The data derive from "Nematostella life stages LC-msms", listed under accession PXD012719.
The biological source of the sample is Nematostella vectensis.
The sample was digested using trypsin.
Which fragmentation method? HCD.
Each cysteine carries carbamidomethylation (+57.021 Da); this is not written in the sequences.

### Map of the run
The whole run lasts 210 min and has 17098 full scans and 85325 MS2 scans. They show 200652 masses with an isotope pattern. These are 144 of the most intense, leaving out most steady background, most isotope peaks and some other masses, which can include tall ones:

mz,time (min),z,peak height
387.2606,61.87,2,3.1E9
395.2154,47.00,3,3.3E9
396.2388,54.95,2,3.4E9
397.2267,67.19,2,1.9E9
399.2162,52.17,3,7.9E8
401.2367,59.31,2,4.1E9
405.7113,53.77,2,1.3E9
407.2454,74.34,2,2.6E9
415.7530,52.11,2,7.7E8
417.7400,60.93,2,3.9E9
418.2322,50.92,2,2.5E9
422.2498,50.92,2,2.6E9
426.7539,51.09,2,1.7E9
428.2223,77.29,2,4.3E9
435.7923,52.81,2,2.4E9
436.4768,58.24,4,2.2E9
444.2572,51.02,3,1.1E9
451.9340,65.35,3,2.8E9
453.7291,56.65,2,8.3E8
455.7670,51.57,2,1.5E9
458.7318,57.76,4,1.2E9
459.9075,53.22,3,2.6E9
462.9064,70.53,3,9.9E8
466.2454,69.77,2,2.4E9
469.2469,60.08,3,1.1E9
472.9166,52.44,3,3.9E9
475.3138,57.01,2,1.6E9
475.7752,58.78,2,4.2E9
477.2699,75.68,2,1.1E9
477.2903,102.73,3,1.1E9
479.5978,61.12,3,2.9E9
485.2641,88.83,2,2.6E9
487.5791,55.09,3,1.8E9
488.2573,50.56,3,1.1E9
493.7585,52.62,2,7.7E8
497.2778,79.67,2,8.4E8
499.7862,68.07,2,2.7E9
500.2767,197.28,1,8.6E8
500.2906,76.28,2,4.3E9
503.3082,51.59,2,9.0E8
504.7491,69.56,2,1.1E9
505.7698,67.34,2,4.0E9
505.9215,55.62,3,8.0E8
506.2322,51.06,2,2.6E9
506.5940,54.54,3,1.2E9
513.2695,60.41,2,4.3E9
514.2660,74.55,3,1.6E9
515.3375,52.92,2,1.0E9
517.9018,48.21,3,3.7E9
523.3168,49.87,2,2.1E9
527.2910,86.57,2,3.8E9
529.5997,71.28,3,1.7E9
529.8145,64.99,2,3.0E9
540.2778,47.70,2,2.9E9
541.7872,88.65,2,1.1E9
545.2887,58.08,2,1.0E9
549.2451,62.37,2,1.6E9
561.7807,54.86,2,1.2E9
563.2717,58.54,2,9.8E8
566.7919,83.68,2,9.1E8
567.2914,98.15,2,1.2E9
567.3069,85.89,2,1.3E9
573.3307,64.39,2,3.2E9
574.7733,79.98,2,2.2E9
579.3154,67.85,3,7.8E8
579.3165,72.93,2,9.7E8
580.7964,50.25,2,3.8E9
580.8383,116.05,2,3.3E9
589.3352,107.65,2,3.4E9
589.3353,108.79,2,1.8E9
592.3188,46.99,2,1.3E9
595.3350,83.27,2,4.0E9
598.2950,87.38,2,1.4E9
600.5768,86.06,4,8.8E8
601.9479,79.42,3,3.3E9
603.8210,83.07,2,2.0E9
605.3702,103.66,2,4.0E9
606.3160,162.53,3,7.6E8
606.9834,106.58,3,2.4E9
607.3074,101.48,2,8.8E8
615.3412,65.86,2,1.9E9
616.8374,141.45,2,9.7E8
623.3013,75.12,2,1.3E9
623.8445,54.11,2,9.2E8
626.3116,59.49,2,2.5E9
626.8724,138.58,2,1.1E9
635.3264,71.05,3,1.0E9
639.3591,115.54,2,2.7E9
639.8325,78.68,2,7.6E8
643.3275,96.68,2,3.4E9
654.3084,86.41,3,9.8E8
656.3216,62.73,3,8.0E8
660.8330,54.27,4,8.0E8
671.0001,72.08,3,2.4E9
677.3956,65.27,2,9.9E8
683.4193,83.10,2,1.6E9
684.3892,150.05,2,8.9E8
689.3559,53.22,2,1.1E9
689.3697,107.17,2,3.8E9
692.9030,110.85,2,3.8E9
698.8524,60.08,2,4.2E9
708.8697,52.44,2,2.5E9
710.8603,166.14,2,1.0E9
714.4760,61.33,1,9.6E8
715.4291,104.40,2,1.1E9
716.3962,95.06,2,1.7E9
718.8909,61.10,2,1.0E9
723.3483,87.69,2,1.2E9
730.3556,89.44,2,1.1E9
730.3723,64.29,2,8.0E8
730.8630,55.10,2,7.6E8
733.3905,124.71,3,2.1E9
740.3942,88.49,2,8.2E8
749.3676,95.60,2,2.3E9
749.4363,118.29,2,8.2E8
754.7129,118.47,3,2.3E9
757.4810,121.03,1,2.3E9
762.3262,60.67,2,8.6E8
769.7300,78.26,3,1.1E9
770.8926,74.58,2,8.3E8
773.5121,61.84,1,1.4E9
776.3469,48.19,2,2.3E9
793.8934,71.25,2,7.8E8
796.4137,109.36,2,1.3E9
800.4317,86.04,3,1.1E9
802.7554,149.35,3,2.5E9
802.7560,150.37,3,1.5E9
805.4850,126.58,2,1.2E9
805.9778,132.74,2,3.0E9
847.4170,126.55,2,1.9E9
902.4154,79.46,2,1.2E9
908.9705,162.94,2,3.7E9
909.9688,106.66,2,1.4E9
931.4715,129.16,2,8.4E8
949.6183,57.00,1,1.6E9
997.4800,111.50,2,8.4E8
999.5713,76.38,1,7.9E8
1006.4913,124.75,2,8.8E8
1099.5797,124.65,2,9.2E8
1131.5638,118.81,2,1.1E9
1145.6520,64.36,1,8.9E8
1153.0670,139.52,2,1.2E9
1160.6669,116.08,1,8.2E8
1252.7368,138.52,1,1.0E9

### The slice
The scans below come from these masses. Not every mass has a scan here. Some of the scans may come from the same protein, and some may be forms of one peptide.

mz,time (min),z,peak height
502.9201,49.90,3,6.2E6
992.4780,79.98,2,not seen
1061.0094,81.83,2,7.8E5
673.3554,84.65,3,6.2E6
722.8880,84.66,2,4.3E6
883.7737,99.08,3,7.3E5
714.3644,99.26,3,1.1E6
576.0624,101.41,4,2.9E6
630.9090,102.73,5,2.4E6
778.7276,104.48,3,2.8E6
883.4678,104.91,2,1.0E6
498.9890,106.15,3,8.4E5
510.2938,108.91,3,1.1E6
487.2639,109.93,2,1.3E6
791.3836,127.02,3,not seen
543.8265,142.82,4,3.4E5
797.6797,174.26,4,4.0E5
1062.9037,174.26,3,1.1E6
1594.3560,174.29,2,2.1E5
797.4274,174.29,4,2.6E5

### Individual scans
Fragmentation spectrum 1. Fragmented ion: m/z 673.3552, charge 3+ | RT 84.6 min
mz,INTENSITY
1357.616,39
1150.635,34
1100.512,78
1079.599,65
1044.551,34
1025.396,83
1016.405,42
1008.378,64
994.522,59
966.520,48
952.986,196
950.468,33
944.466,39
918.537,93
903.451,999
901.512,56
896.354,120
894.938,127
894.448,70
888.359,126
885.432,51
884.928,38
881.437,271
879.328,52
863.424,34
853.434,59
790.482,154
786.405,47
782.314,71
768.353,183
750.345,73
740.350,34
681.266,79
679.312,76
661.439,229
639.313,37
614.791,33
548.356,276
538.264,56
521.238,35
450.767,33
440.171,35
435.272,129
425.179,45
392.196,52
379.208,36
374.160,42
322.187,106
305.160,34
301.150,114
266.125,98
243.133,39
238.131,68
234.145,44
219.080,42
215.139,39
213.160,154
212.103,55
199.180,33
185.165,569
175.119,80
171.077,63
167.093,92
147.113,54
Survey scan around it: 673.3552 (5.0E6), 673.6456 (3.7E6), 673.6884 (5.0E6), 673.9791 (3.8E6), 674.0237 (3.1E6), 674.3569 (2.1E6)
Fragment matches: 903.451 -> y16++, 185.165 -> a2, 548.356 -> y4, 881.437 -> b9-NH3, 661.439 -> y5, 952.986 -> y17++, 213.160 -> b2, 790.482 -> y6, 435.272 -> y3, 894.938 -> y16-NH3++, 322.187 -> y2, 918.537 -> y7, 175.119 -> y1, 1100.512 -> b11, 679.312 -> b13++, 894.448 -> y16-H2O++, 901.512 -> y7-NH3, 786.405 -> y14-NH3++, 374.160 -> internal GCR, 1357.616 -> b13, 215.139 -> internal EI-CO, 243.133 -> internal EI, 944.466 -> y17-NH3++, 305.160 -> y2-NH3, 450.767 -> y7-H2O++, 614.791 -> b12++
Putative IDs:
* LVGCRPTGGSDQEILLFR [very strong]

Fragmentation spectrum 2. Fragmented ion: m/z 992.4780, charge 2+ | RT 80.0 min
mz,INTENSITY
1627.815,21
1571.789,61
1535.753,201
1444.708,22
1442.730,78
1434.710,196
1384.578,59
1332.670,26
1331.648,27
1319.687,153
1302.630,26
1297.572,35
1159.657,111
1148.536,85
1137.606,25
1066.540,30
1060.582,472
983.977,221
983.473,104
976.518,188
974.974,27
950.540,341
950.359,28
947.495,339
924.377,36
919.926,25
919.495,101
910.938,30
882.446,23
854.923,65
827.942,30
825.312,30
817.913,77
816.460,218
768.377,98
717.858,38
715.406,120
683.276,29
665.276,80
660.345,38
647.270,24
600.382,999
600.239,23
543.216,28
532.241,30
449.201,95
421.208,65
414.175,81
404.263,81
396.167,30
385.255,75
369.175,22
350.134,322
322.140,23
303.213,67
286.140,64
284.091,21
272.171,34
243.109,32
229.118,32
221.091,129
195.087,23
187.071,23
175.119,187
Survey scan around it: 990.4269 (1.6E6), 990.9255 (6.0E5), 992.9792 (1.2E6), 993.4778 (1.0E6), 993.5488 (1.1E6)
Fragment matches: 600.382 -> y5, 1060.582 -> y9, 947.495 -> y8, 350.134 -> b3, 983.977 -> precursor-NH3++, 816.460 -> y7, 1535.753 -> y13, 1434.710 -> y12, 175.119 -> y1, 1319.687 -> y11, 221.091 -> b2, 715.406 -> y6, 1159.657 -> y10, 983.473 -> precursor-H2O++, 768.377 -> y13++, 449.201 -> b4, 404.263 -> y3, 665.276 -> b6, 817.913 -> y14++, 303.213 -> y2, 421.208 -> a4, 286.140 -> internal GEV, 1384.578 -> b12, 660.345 -> y11++, 717.858 -> y12++, 924.377 -> b8, 229.118 -> internal EV, 532.241 -> b5-H2O, 910.938 -> y16++, 825.312 -> b7, 647.270 -> b6-H2O, 882.446 -> y15++, 187.071 -> internal GE, 322.140 -> a3
Putative IDs:
* YGEVTDCVLMTDPVTKR [very strong]

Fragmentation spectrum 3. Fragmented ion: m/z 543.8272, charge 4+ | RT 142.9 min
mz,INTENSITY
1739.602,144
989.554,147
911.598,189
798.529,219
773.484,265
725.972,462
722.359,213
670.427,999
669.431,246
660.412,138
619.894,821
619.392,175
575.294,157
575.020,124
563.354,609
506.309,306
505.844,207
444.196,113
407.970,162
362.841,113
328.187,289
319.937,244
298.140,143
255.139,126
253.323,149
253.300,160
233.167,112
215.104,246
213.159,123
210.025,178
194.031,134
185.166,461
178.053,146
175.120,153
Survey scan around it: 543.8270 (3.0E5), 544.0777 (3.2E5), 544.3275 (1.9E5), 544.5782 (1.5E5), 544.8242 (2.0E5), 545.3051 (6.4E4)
Fragment matches: 670.427 -> y6, 619.894 -> y11++, 563.354 -> y10++, 725.972 -> y13++, 185.166 -> internal IV-CO, 328.187 -> internal VLD, 669.431 -> y12++, 215.104 -> internal DV, 798.529 -> y7, 722.359 -> b6, 505.844 -> y9++, 911.598 -> y8, 575.294 -> b5, 660.412 -> y12-H2O++, 213.159 -> internal IV, 444.196 -> b4-H2O
Putative IDs:
* TCSLIFIVLDVLKPLGQKK [very strong]

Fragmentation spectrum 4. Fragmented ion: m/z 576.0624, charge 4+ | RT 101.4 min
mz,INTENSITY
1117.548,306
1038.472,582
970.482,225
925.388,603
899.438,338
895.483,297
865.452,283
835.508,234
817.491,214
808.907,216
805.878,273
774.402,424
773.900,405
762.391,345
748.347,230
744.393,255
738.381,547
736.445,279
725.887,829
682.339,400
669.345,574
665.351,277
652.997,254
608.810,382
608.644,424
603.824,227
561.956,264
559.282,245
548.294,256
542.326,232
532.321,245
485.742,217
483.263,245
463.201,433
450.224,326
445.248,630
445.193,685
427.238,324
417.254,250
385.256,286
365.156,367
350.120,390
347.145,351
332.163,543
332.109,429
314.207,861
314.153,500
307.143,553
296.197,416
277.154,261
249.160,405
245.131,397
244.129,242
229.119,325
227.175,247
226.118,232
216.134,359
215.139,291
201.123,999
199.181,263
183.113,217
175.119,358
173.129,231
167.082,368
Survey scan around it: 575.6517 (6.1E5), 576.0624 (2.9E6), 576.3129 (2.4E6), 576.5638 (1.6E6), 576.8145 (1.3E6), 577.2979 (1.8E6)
Fragment matches: 307.143 -> y2, 608.810 -> y10++, 216.134 -> b2, 762.391 -> y6, 899.438 -> y7, 450.224 -> y7++, 1117.548 -> y9, 865.452 -> y15++, 665.351 -> y11++, 744.393 -> y13++, 559.282 -> y9++, 970.482 -> y8, 485.742 -> y8++, 808.907 -> y14++
Putative IDs:
* SKLDKLESAIVFAHNDLLCK [very strong]

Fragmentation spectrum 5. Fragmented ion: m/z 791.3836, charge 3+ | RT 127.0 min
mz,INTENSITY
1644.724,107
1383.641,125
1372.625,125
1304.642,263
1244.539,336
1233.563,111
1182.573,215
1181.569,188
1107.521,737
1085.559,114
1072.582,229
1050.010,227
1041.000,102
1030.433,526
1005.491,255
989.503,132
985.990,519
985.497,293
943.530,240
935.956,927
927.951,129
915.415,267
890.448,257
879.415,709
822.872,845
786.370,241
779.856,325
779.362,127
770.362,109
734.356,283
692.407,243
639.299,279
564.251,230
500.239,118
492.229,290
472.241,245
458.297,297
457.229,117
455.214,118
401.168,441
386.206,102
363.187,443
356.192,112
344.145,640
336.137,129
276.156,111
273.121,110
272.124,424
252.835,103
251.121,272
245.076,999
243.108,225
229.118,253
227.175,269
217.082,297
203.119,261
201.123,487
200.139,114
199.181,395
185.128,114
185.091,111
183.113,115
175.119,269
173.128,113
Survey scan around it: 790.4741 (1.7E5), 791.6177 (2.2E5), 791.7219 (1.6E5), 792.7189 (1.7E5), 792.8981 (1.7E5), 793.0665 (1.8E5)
Fragment matches: 245.076 -> internal DE, 935.956 -> y16++, 822.872 -> y14++, 1107.521 -> y19++, 879.415 -> y15++, 344.145 -> internal VDE, 1030.433 -> y8, 201.123 -> internal LS, 363.187 -> y3, 401.168 -> b4, 272.124 -> b3, 199.181 -> internal LL-CO, 1244.539 -> y10, 217.082 -> internal ES, 985.497 -> y17++, 492.229 -> y4, 639.299 -> y5, 227.175 -> internal LL, 915.415 -> y7, 229.118 -> internal EV, 472.241 -> a5, 786.370 -> y6, 1050.010 -> y18++, 779.362 -> y13++, 1372.625 -> y11, 500.239 -> b5, 457.229 -> internal DEVL, 183.113 -> internal LS-H2O, 173.128 -> internal LS-CO, 276.156 -> y2, 273.121 -> internal SGQ, 770.362 -> y13-H2O++, 1644.724 -> y14, 1041.000 -> y18-H2O++, 386.206 -> internal LSGQ
Putative IDs:
* GVDEVLLSGQKDVDEFFESEK selected as M+2 [very strong]

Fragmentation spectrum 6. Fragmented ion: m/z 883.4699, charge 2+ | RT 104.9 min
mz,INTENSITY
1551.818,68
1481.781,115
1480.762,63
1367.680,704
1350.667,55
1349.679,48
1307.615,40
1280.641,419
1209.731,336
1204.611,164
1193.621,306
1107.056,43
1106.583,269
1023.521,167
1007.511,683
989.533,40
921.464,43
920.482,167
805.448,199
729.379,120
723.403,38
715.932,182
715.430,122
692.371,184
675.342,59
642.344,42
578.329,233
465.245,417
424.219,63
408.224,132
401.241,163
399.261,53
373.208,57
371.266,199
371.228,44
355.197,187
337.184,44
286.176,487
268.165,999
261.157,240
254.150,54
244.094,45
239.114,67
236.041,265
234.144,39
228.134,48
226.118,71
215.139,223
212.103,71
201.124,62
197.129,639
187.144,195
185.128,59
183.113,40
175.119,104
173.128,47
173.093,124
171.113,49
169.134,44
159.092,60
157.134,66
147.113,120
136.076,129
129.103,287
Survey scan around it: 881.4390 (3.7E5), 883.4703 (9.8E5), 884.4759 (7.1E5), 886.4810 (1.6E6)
Fragment matches: 268.165 -> b3-H2O, 1367.680 -> y13, 1007.511 -> y9, 197.129 -> b2-H2O, 286.176 -> b3, 1280.641 -> y12, 465.245 -> y4, 1193.621 -> y11, 129.103 -> y1-H2O, 1106.583 -> y10, 261.157 -> y2, 578.329 -> y5, 215.139 -> b2, 371.266 -> a4, 805.448 -> y7, 187.144 -> a2, 692.371 -> y6, 920.482 -> y8, 408.224 -> y3, 173.093 -> internal TA, 147.113 -> y1, 1551.818 -> y15, 157.134 -> internal AL-CO, 1480.762 -> y14, 201.124 -> internal LS, 185.128 -> internal AL, 675.342 -> y6-NH3, 373.208 -> internal TALS, 1350.667 -> y13-NH3, 399.261 -> b4, 171.113 -> internal LG, 1349.679 -> y13-H2O, 228.134 -> internal LN, 173.128 -> internal LS-CO, 642.344 -> b7-H2O, 183.113 -> internal LS-H2O
Putative IDs:
* ITALSSSVSDLNLGFNK [very strong]

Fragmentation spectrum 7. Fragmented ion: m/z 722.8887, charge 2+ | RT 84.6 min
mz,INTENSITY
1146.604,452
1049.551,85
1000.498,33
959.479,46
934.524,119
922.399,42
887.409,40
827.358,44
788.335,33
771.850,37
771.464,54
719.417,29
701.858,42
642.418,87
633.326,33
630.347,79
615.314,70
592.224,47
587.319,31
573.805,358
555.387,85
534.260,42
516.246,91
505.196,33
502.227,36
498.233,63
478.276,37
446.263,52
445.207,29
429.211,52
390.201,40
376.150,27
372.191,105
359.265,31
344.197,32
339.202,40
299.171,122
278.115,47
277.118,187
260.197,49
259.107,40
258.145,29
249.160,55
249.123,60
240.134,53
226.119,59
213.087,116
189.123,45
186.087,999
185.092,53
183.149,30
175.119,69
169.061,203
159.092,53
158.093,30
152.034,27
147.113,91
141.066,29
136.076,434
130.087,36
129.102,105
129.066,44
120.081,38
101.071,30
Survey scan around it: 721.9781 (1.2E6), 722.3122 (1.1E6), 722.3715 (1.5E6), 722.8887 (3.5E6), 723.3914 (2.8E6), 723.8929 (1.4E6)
Fragment matches: 186.087 -> b2, 1146.604 -> y10, 136.076 -> Imm-Y, 573.805 -> y10++, 169.061 -> b2-NH3, 299.171 -> b3, 934.524 -> y8, 213.087 -> internal PD, 129.102 -> y1-H2O, 147.113 -> y1, 642.418 -> y6, 555.387 -> y5, 1049.551 -> y9, 630.347 -> y11++, 771.464 -> y7, 185.092 -> internal SP, 260.197 -> y2, 592.224 -> internal PDYES, 339.202 -> internal QLP, 130.087 -> y1-NH3, 505.196 -> internal PDYE, 359.265 -> y3, 101.071 -> Imm-Q, 158.093 -> a2, 376.150 -> internal PDY
Putative IDs:
* GQLPDYESPVVLK [very strong]

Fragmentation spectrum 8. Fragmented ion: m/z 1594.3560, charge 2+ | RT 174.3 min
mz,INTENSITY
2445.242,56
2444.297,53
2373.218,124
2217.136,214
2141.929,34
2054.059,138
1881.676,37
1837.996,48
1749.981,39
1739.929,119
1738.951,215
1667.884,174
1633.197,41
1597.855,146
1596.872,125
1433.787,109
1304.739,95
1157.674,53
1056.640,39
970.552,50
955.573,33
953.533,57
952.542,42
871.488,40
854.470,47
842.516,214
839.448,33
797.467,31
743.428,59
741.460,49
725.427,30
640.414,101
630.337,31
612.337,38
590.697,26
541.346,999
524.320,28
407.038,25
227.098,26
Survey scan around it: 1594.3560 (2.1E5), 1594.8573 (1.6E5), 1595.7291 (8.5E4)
Fragment matches: 541.346 -> y5, 1738.951 -> y16, 2217.136 -> y20, 842.516 -> y8, 1667.884 -> y15, 2054.059 -> y19, 1596.872 -> y14, 2373.218 -> y22, 1433.787 -> y13, 640.414 -> y6, 1304.739 -> y12, 743.428 -> b7, 953.533 -> b10-NH3, 1157.674 -> y11, 2444.297 -> y23, 970.552 -> b10, 741.460 -> y7, 1837.996 -> y17, 854.470 -> b9-NH3, 952.542 -> b10-H2O, 871.488 -> b9, 1056.640 -> y10, 612.337 -> b6-H2O, 630.337 -> b6, 725.427 -> b7-H2O, 524.320 -> y5-NH3
Putative IDs:
* STLLTNLAGVYSEVAAYEFTTLTTVPGVIR selected as M+1 [very strong]

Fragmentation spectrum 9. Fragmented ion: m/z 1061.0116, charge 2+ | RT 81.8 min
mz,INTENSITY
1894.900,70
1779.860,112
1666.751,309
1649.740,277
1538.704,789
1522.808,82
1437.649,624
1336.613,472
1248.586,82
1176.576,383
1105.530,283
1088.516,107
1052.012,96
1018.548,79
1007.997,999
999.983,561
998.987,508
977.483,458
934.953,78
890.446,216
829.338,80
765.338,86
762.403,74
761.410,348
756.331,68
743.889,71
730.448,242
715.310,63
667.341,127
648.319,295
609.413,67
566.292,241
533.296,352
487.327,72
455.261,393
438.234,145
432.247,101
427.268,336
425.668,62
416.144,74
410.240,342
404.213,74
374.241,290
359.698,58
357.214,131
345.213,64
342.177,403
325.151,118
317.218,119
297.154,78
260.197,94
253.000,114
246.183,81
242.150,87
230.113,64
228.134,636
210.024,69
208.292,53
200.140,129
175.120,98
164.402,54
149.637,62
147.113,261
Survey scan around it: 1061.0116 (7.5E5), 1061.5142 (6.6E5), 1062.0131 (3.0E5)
Fragment matches: 1538.704 -> y14, 228.134 -> b3, 1437.649 -> y13, 1336.613 -> y12, 977.483 -> y9, 342.177 -> b4, 455.261 -> b5, 1176.576 -> y11, 533.296 -> y5, 761.410 -> y7, 427.268 -> a5, 1666.751 -> y15, 648.319 -> y6, 1105.530 -> y10, 1649.740 -> y15-NH3, 147.113 -> y1, 566.292 -> b6-NH3, 890.446 -> y8, 438.234 -> b5-NH3, 200.140 -> a3, 667.341 -> b7-NH3, 317.218 -> y3, 325.151 -> b4-NH3, 1779.860 -> y16, 1088.516 -> y10-NH3, 432.247 -> y4, 1052.012 -> precursor-H2O++, 242.150 -> internal LQ, 246.183 -> y2, 230.113 -> internal QT
Putative IDs:
* GGINLQTTCAQSELDTDAVK [very strong]

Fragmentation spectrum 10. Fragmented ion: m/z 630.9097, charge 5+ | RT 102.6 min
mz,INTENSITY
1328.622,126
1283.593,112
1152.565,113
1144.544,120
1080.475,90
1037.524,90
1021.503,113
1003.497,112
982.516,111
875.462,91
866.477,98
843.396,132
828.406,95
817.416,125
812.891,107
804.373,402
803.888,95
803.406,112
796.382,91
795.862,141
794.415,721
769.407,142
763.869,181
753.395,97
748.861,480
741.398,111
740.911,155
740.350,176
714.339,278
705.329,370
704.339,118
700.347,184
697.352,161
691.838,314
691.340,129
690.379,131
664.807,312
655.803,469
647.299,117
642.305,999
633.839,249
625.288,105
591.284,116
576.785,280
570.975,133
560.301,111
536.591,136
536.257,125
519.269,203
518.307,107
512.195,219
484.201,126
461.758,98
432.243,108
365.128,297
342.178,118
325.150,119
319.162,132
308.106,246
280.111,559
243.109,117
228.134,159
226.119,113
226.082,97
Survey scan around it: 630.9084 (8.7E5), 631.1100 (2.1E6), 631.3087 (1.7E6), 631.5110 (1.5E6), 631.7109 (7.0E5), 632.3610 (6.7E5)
Fragment matches: 642.305 -> y11++, 794.415 -> y7, 280.111 -> a2, 748.861 -> y13++, 655.803 -> b11-H2O++, 804.373 -> y14-NH3++, 705.329 -> b12-H2O++, 691.838 -> y12++, 664.807 -> b11++, 365.128 -> b3, 576.785 -> y10++, 714.339 -> b12++, 308.106 -> b2, 512.195 -> b4, 519.269 -> y9++, 763.869 -> b13++, 740.350 -> y13-NH3++, 697.352 -> y6, 228.134 -> internal VQ, 319.162 -> y3, 484.201 -> a4, 1328.622 -> b11, 342.178 -> internal VQN, 243.109 -> internal QN, 591.284 -> internal PHQLD, 1152.565 -> y10, 1283.593 -> y11, 560.301 -> y5, 432.243 -> y4, 812.891 -> y14++, 518.307 -> internal ITFR, 625.288 -> b5, 461.758 -> y8++, 803.888 -> y14-H2O++, 1037.524 -> y9
Putative IDs:
* CFGFITFRDPSVVQNVMDDKPHQLDGK [very strong]

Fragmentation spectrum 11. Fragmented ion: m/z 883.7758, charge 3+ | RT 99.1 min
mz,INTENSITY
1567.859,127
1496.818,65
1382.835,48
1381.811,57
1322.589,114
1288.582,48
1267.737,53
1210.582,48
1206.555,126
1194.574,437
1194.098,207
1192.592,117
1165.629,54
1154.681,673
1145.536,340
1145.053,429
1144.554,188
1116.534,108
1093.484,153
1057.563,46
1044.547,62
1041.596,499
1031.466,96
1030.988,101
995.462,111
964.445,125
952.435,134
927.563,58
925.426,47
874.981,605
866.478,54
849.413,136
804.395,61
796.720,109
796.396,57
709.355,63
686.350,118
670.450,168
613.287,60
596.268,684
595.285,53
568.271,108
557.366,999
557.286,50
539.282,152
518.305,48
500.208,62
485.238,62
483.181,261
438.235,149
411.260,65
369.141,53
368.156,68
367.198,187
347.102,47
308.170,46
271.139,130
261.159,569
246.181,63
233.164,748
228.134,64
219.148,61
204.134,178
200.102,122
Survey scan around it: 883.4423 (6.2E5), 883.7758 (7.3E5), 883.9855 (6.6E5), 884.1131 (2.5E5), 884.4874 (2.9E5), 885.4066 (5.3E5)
Fragment matches: 233.164 -> a2, 261.159 -> b2, 1145.053 -> y21++ isotope, 1144.554 -> y21++, 367.198 -> y3, 204.134 -> y2, 1093.484 -> y9, 539.282 -> y5, 438.235 -> y4, 849.413 -> y7, 964.445 -> y8, 686.350 -> y6, 995.462 -> y17++, 1030.988 -> y18++, 228.134 -> internal GGL
Putative IDs:
* IFVGGLAHSTSKQDLEDYFTAYGK selected as M+2 [very strong]

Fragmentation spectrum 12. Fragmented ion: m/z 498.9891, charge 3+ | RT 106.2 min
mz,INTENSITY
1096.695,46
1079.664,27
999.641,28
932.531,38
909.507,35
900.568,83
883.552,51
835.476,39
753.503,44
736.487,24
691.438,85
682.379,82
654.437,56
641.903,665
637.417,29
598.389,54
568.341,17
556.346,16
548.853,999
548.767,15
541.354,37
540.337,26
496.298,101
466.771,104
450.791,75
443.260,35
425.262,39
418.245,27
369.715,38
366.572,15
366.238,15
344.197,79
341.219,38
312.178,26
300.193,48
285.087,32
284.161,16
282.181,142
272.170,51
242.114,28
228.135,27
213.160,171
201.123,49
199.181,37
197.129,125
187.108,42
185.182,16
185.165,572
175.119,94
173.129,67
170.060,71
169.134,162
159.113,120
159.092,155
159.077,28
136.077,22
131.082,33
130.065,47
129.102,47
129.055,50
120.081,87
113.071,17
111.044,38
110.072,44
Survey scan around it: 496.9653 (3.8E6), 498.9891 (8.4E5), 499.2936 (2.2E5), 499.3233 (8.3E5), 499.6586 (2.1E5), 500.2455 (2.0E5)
Fragment matches: 548.853 -> y9++, 641.903 -> y11++, 185.165 -> a2, 213.160 -> b2, 169.134 -> internal VP-CO, 282.181 -> b3-H2O, 197.129 -> internal VP, 159.113 -> internal VS-CO, 175.119 -> y1, 120.081 -> Imm-F, 691.438 -> y12++, 900.568 -> y7, 344.197 -> internal PVF, 450.791 -> y7++, 654.437 -> y5, 598.389 -> y10++, 272.170 -> y2, 883.552 -> y7-NH3, 300.193 -> b3, 1096.695 -> y9, 753.503 -> y6, 187.108 -> internal VS, 541.354 -> y4, 637.417 -> y5-NH3, 999.641 -> y8, 1079.664 -> y9-NH3, 540.337 -> y9-NH3++, 736.487 -> y6-NH3, 284.161 -> internal SVP, 556.346 -> internal PVFVI
Putative IDs:
* LVSVPVFVIIRPR [very strong]

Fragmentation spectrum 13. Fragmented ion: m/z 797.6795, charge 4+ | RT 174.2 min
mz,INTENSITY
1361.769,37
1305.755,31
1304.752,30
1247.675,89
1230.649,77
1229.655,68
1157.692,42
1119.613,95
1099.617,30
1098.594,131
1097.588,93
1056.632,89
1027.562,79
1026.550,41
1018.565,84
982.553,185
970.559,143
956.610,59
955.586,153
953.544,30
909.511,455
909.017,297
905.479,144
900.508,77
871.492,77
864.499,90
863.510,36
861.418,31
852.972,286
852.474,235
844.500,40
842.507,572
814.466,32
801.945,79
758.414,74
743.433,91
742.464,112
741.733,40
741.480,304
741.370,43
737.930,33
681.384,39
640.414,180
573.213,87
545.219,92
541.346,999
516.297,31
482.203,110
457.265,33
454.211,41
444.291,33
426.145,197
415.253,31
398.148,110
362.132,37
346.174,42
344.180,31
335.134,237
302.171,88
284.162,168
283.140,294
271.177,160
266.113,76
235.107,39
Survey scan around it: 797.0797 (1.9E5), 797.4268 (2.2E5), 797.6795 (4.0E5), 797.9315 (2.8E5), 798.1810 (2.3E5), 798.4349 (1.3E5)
Fragment matches: 541.346 -> y5, 842.507 -> y8, 640.414 -> y6, 284.162 -> b3-H2O, 271.177 -> y5++, 955.586 -> y9, 970.559 -> b10, 743.433 -> b7, 1056.632 -> y10, 302.171 -> b3, 1027.562 -> y19++, 871.492 -> b9, 1157.692 -> y11, 444.291 -> y4, 814.466 -> b8, 516.297 -> b5, 1305.755 -> y12 isotope, 415.253 -> b4, 1304.752 -> y12, 953.544 -> b10-NH3
Putative IDs:
* STLLTNLAGVYSEVAAYEFTTLTTVPGVIR selected as M+1 [very strong]

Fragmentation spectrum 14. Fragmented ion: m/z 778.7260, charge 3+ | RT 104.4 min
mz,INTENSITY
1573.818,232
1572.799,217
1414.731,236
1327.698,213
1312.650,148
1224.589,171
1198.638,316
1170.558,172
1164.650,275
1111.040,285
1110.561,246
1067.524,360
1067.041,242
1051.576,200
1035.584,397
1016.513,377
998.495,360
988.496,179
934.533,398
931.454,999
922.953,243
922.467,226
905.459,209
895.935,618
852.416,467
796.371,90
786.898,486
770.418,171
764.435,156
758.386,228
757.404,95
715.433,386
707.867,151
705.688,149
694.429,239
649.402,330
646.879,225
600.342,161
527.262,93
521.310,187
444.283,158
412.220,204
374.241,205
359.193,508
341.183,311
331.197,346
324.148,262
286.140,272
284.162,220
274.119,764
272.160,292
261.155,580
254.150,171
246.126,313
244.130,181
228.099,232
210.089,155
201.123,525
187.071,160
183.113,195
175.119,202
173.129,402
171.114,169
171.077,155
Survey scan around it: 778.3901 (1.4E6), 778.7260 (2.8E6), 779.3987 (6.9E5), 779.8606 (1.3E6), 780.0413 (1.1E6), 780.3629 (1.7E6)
Fragment matches: 931.454 -> y17++, 895.935 -> y16++, 261.155 -> y2, 201.123 -> b2, 359.193 -> b4, 786.898 -> y14++, 852.416 -> y15++, 173.129 -> a2, 934.533 -> y8, 1035.584 -> y9, 1016.513 -> y19++, 331.197 -> a4, 649.402 -> y5, 1198.638 -> y10, 341.183 -> b4-H2O, 272.160 -> internal TGI, 286.140 -> internal GLD, 1110.561 -> y21++, 922.953 -> y17-NH3++, 1067.041 -> y20++, 1414.731 -> y12, 758.386 -> y13++, 284.162 -> b3-H2O, 1572.799 -> y14, 1327.698 -> y11, 374.241 -> y3, 183.113 -> b2-H2O, 521.310 -> y4, 244.130 -> y2-NH3, 988.496 -> b11-H2O, 254.150 -> internal TGI-H2O, 171.114 -> internal GI, 764.435 -> y6, 707.867 -> y12++
Putative IDs:
* ISTGIASMGTSEYTGLDKFLNK selected as M+1 [very strong]

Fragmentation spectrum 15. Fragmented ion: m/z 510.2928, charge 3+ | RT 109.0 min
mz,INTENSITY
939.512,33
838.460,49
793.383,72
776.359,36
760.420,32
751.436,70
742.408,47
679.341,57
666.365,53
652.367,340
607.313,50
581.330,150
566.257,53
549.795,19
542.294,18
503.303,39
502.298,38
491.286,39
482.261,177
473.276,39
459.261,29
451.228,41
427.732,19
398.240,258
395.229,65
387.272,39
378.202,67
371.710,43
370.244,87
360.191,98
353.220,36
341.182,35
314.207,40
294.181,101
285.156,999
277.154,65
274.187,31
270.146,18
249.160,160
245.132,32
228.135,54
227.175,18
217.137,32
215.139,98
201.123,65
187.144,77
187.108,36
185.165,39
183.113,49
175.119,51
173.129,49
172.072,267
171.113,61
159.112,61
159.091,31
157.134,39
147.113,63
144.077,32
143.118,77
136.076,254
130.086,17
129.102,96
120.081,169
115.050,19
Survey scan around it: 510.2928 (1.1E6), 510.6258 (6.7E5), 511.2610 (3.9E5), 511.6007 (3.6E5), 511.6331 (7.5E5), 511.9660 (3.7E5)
Fragment matches: 652.367 -> y6, 136.076 -> Imm-Y, 482.261 -> y4, 120.081 -> Imm-F, 249.160 -> a2, 581.330 -> y5, 294.181 -> y2, 360.191 -> b3-H2O, 129.102 -> y1-H2O, 751.436 -> y7, 378.202 -> b3, 277.154 -> b2, 395.229 -> y3, 147.113 -> y1, 838.460 -> y8, 314.207 -> internal TLV, 473.276 -> b4-H2O, 491.286 -> b4, 939.512 -> y9, 760.420 -> b7-H2O, 130.086 -> y1-NH3
Putative IDs:
* LYTLVTSVAVSTFK [very strong]

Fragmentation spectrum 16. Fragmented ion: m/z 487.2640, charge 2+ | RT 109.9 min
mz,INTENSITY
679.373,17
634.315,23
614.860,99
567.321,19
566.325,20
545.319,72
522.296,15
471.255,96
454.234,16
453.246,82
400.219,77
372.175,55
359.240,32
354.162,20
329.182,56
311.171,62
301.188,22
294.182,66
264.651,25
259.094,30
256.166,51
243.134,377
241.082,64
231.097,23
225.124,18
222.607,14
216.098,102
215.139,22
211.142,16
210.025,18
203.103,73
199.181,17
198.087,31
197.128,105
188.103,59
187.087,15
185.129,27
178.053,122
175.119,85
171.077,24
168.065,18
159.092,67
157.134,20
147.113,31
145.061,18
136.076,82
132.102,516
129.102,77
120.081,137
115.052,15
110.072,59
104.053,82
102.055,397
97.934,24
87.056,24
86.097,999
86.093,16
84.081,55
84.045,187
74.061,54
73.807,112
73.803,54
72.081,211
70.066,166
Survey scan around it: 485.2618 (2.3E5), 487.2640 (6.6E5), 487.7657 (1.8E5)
Fragment matches: 86.097 -> Imm-L/I, 132.102 -> y1, 102.055 -> Imm-E, 243.134 -> y2-H2O, 84.045 -> Imm-E-H2O, 197.128 -> internal TI-H2O, 216.098 -> b2, 471.255 -> b5, 453.246 -> b5-H2O, 400.219 -> b4, 241.082 -> internal EE-H2O, 311.171 -> b3-H2O, 188.103 -> a2, 329.182 -> b3, 372.175 -> y3-H2O, 74.061 -> Imm-T, 256.166 -> internal IAA, 198.087 -> b2-H2O, 259.094 -> internal EE, 185.129 -> internal IA, 87.056 -> a1, 231.097 -> internal EE-CO, 301.188 -> a3, 215.139 -> internal TI, 157.134 -> internal IA-CO, 566.325 -> b6-H2O, 454.234 -> b5-NH3
Putative IDs:
* NTIAALEEL [very strong]

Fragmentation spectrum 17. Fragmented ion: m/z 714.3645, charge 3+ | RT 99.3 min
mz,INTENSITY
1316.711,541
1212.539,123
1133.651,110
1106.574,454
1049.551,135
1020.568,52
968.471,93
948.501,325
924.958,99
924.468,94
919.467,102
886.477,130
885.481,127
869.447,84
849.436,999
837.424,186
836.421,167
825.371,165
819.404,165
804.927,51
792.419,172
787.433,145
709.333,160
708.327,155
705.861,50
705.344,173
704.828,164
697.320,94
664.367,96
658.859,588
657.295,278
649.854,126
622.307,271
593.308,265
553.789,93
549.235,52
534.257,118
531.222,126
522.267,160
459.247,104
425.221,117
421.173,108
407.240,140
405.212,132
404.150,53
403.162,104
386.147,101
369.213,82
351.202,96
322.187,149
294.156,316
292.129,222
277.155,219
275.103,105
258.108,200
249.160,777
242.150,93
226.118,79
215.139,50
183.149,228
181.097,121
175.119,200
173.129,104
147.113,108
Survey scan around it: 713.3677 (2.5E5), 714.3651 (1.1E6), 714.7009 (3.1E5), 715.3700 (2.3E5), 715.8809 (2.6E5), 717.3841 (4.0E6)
Fragment matches: 849.436 -> y7, 249.160 -> a2, 658.859 -> y12++, 1316.711 -> y12, 1106.574 -> y10, 948.501 -> y8, 622.307 -> y4, 292.129 -> internal YQ, 277.155 -> b2, 258.108 -> internal QE, 175.119 -> y1, 792.419 -> y6, 825.371 -> b6, 322.187 -> y2, 1049.551 -> y9, 405.212 -> b3, 649.854 -> y12-H2O++, 534.257 -> b4, 425.221 -> y7++, 421.173 -> internal QEY, 459.247 -> y3, 403.162 -> internal QEY-H2O, 697.320 -> b5, 924.468 -> y16-NH3++, 553.789 -> y10++, 242.150 -> internal LQ, 369.213 -> internal PLGT, 226.118 -> internal QP
Putative IDs:
* YLQEYQPLGTVGGIYHFR [very strong]

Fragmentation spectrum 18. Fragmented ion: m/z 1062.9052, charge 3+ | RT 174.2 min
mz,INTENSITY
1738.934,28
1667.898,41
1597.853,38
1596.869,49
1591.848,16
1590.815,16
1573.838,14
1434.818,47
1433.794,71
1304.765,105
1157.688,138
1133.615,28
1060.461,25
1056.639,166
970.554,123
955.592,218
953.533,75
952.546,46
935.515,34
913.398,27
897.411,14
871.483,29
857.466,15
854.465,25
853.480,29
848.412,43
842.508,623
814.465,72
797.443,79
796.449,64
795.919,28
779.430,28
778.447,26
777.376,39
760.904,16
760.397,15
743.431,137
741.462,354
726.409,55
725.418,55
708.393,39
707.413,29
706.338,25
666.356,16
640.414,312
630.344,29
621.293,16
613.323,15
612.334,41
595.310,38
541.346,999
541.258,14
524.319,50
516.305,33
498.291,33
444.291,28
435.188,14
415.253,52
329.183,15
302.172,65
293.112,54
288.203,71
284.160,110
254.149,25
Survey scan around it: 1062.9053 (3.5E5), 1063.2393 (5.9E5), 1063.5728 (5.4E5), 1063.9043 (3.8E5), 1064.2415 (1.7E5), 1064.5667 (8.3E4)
Fragment matches: 541.346 -> y5, 842.508 -> y8, 741.462 -> y7, 640.414 -> y6, 955.592 -> y9, 1056.639 -> y10, 1157.688 -> y11, 743.431 -> b7, 970.554 -> b10, 284.160 -> b3-H2O, 1304.765 -> y12, 797.443 -> b8-NH3, 953.533 -> b10-NH3, 814.465 -> b8, 288.203 -> y2, 1433.794 -> y13, 302.172 -> b3, 796.449 -> b8-H2O, 726.409 -> b7-NH3, 725.418 -> b7-H2O, 293.112 -> internal YE, 415.253 -> b4, 524.319 -> y5-NH3, 1596.869 -> y14, 952.546 -> b10-H2O, 612.334 -> b6-H2O, 1667.898 -> y15, 708.393 -> y13-H2O++, 516.305 -> b5, 498.291 -> b5-H2O, 853.480 -> b9-H2O, 871.483 -> b9, 630.344 -> b6, 1133.615 -> b11, 1738.934 -> y16, 444.291 -> y4, 254.149 -> internal VPG, 854.465 -> b9-NH3, 613.323 -> b6-NH3, 329.183 -> internal LTN, 435.188 -> internal AAYE
Putative IDs:
* STLLTNLAGVYSEVAAYEFTTLTTVPGVIR [very strong]

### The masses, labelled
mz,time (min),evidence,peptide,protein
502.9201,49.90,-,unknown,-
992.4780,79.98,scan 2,YGEVTDCVLMTDPVTKR,RRM domain-containing protein (A7SSE1)
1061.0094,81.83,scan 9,GGINLQTTCAQSELDTDAVK,Developmentally-regulated GTP-binding protein 1 (A7S8U7)
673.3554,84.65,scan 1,LVGCRPTGGSDQEILLFR,etnk
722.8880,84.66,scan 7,GQLPDYESPVVLK,Developmentally-regulated GTP-binding protein 1 (A7S8U7)
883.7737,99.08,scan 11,IFVGGLAHSTSKQDLEDYFTAYGK selected as M+2,RRM domain-containing protein (A7SSE1)
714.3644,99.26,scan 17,YLQEYQPLGTVGGIYHFR,Uncharacterized protein (A7RUP7)
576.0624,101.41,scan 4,SKLDKLESAIVFAHNDLLCK,etnk
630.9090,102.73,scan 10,CFGFITFRDPSVVQNVMDDKPHQLDGK,RRM domain-containing protein (A7SSE1)
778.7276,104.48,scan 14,ISTGIASMGTSEYTGLDKFLNK selected as M+1,Sorting nexin (A7RP73)
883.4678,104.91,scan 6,ITALSSSVSDLNLGFNK,Leucine-rich repeat-containing protein 40 (A7RKB1)
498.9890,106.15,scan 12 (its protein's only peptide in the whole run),LVSVPVFVIIRPR,Copper homeostasis protein cutC homolog (A7SHG1) (rests on one peptide)
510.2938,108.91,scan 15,LYTLVTSVAVSTFK,Large ribosomal subunit protein eL31 (A7S786)
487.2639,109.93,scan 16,NTIAALEEL,Sorting nexin (A7RP73)
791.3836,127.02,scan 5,GVDEVLLSGQKDVDEFFESEK selected as M+2,Sorting nexin (A7RP73)
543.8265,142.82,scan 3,TCSLIFIVLDVLKPLGQKK,Developmentally-regulated GTP-binding protein 1 (A7S8U7)
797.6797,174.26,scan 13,STLLTNLAGVYSEVAAYEFTTLTTVPGVIR selected as M+1,Developmentally-regulated GTP-binding protein 1 (A7S8U7)
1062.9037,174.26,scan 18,STLLTNLAGVYSEVAAYEFTTLTTVPGVIR,Developmentally-regulated GTP-binding protein 1 (A7S8U7)
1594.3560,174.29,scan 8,STLLTNLAGVYSEVAAYEFTTLTTVPGVIR selected as M+1,Developmentally-regulated GTP-binding protein 1 (A7S8U7)
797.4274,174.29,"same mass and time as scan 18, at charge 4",STLLTNLAGVYSEVAAYEFTTLTTVPGVIR,Developmentally-regulated GTP-binding protein 1 (A7S8U7)

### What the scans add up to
- Scans 1 and 4: 2 peptides of Probable ethanolamine kinase (etnk, A7SK27). These scans cover residues 48-65 and 192-211 of its 349 residues.
- Scans 2, 10 and 11: 3 peptides of RRM domain-containing protein (NEMVEDRAFT_v1g129799, A7SSE1). These scans cover residues 24-40, 43-69 and 96-119 of its 164 residues.
- Scans 3, 7, 8, 9, 13 and 18: 4 peptides of Developmentally-regulated GTP-binding protein 1 (NEMVEDRAFT_v1g208563, A7S8U7). These scans cover residues 76-105, 139-157, 185-204 and 298-310 of its 365 residues.
- Scans 5, 14 and 16: 3 peptides of Sorting nexin (NEMVEDRAFT_v1g161158, A7RP73). These scans cover residues 182-202, 236-257 and 383-391 of its 391 residues.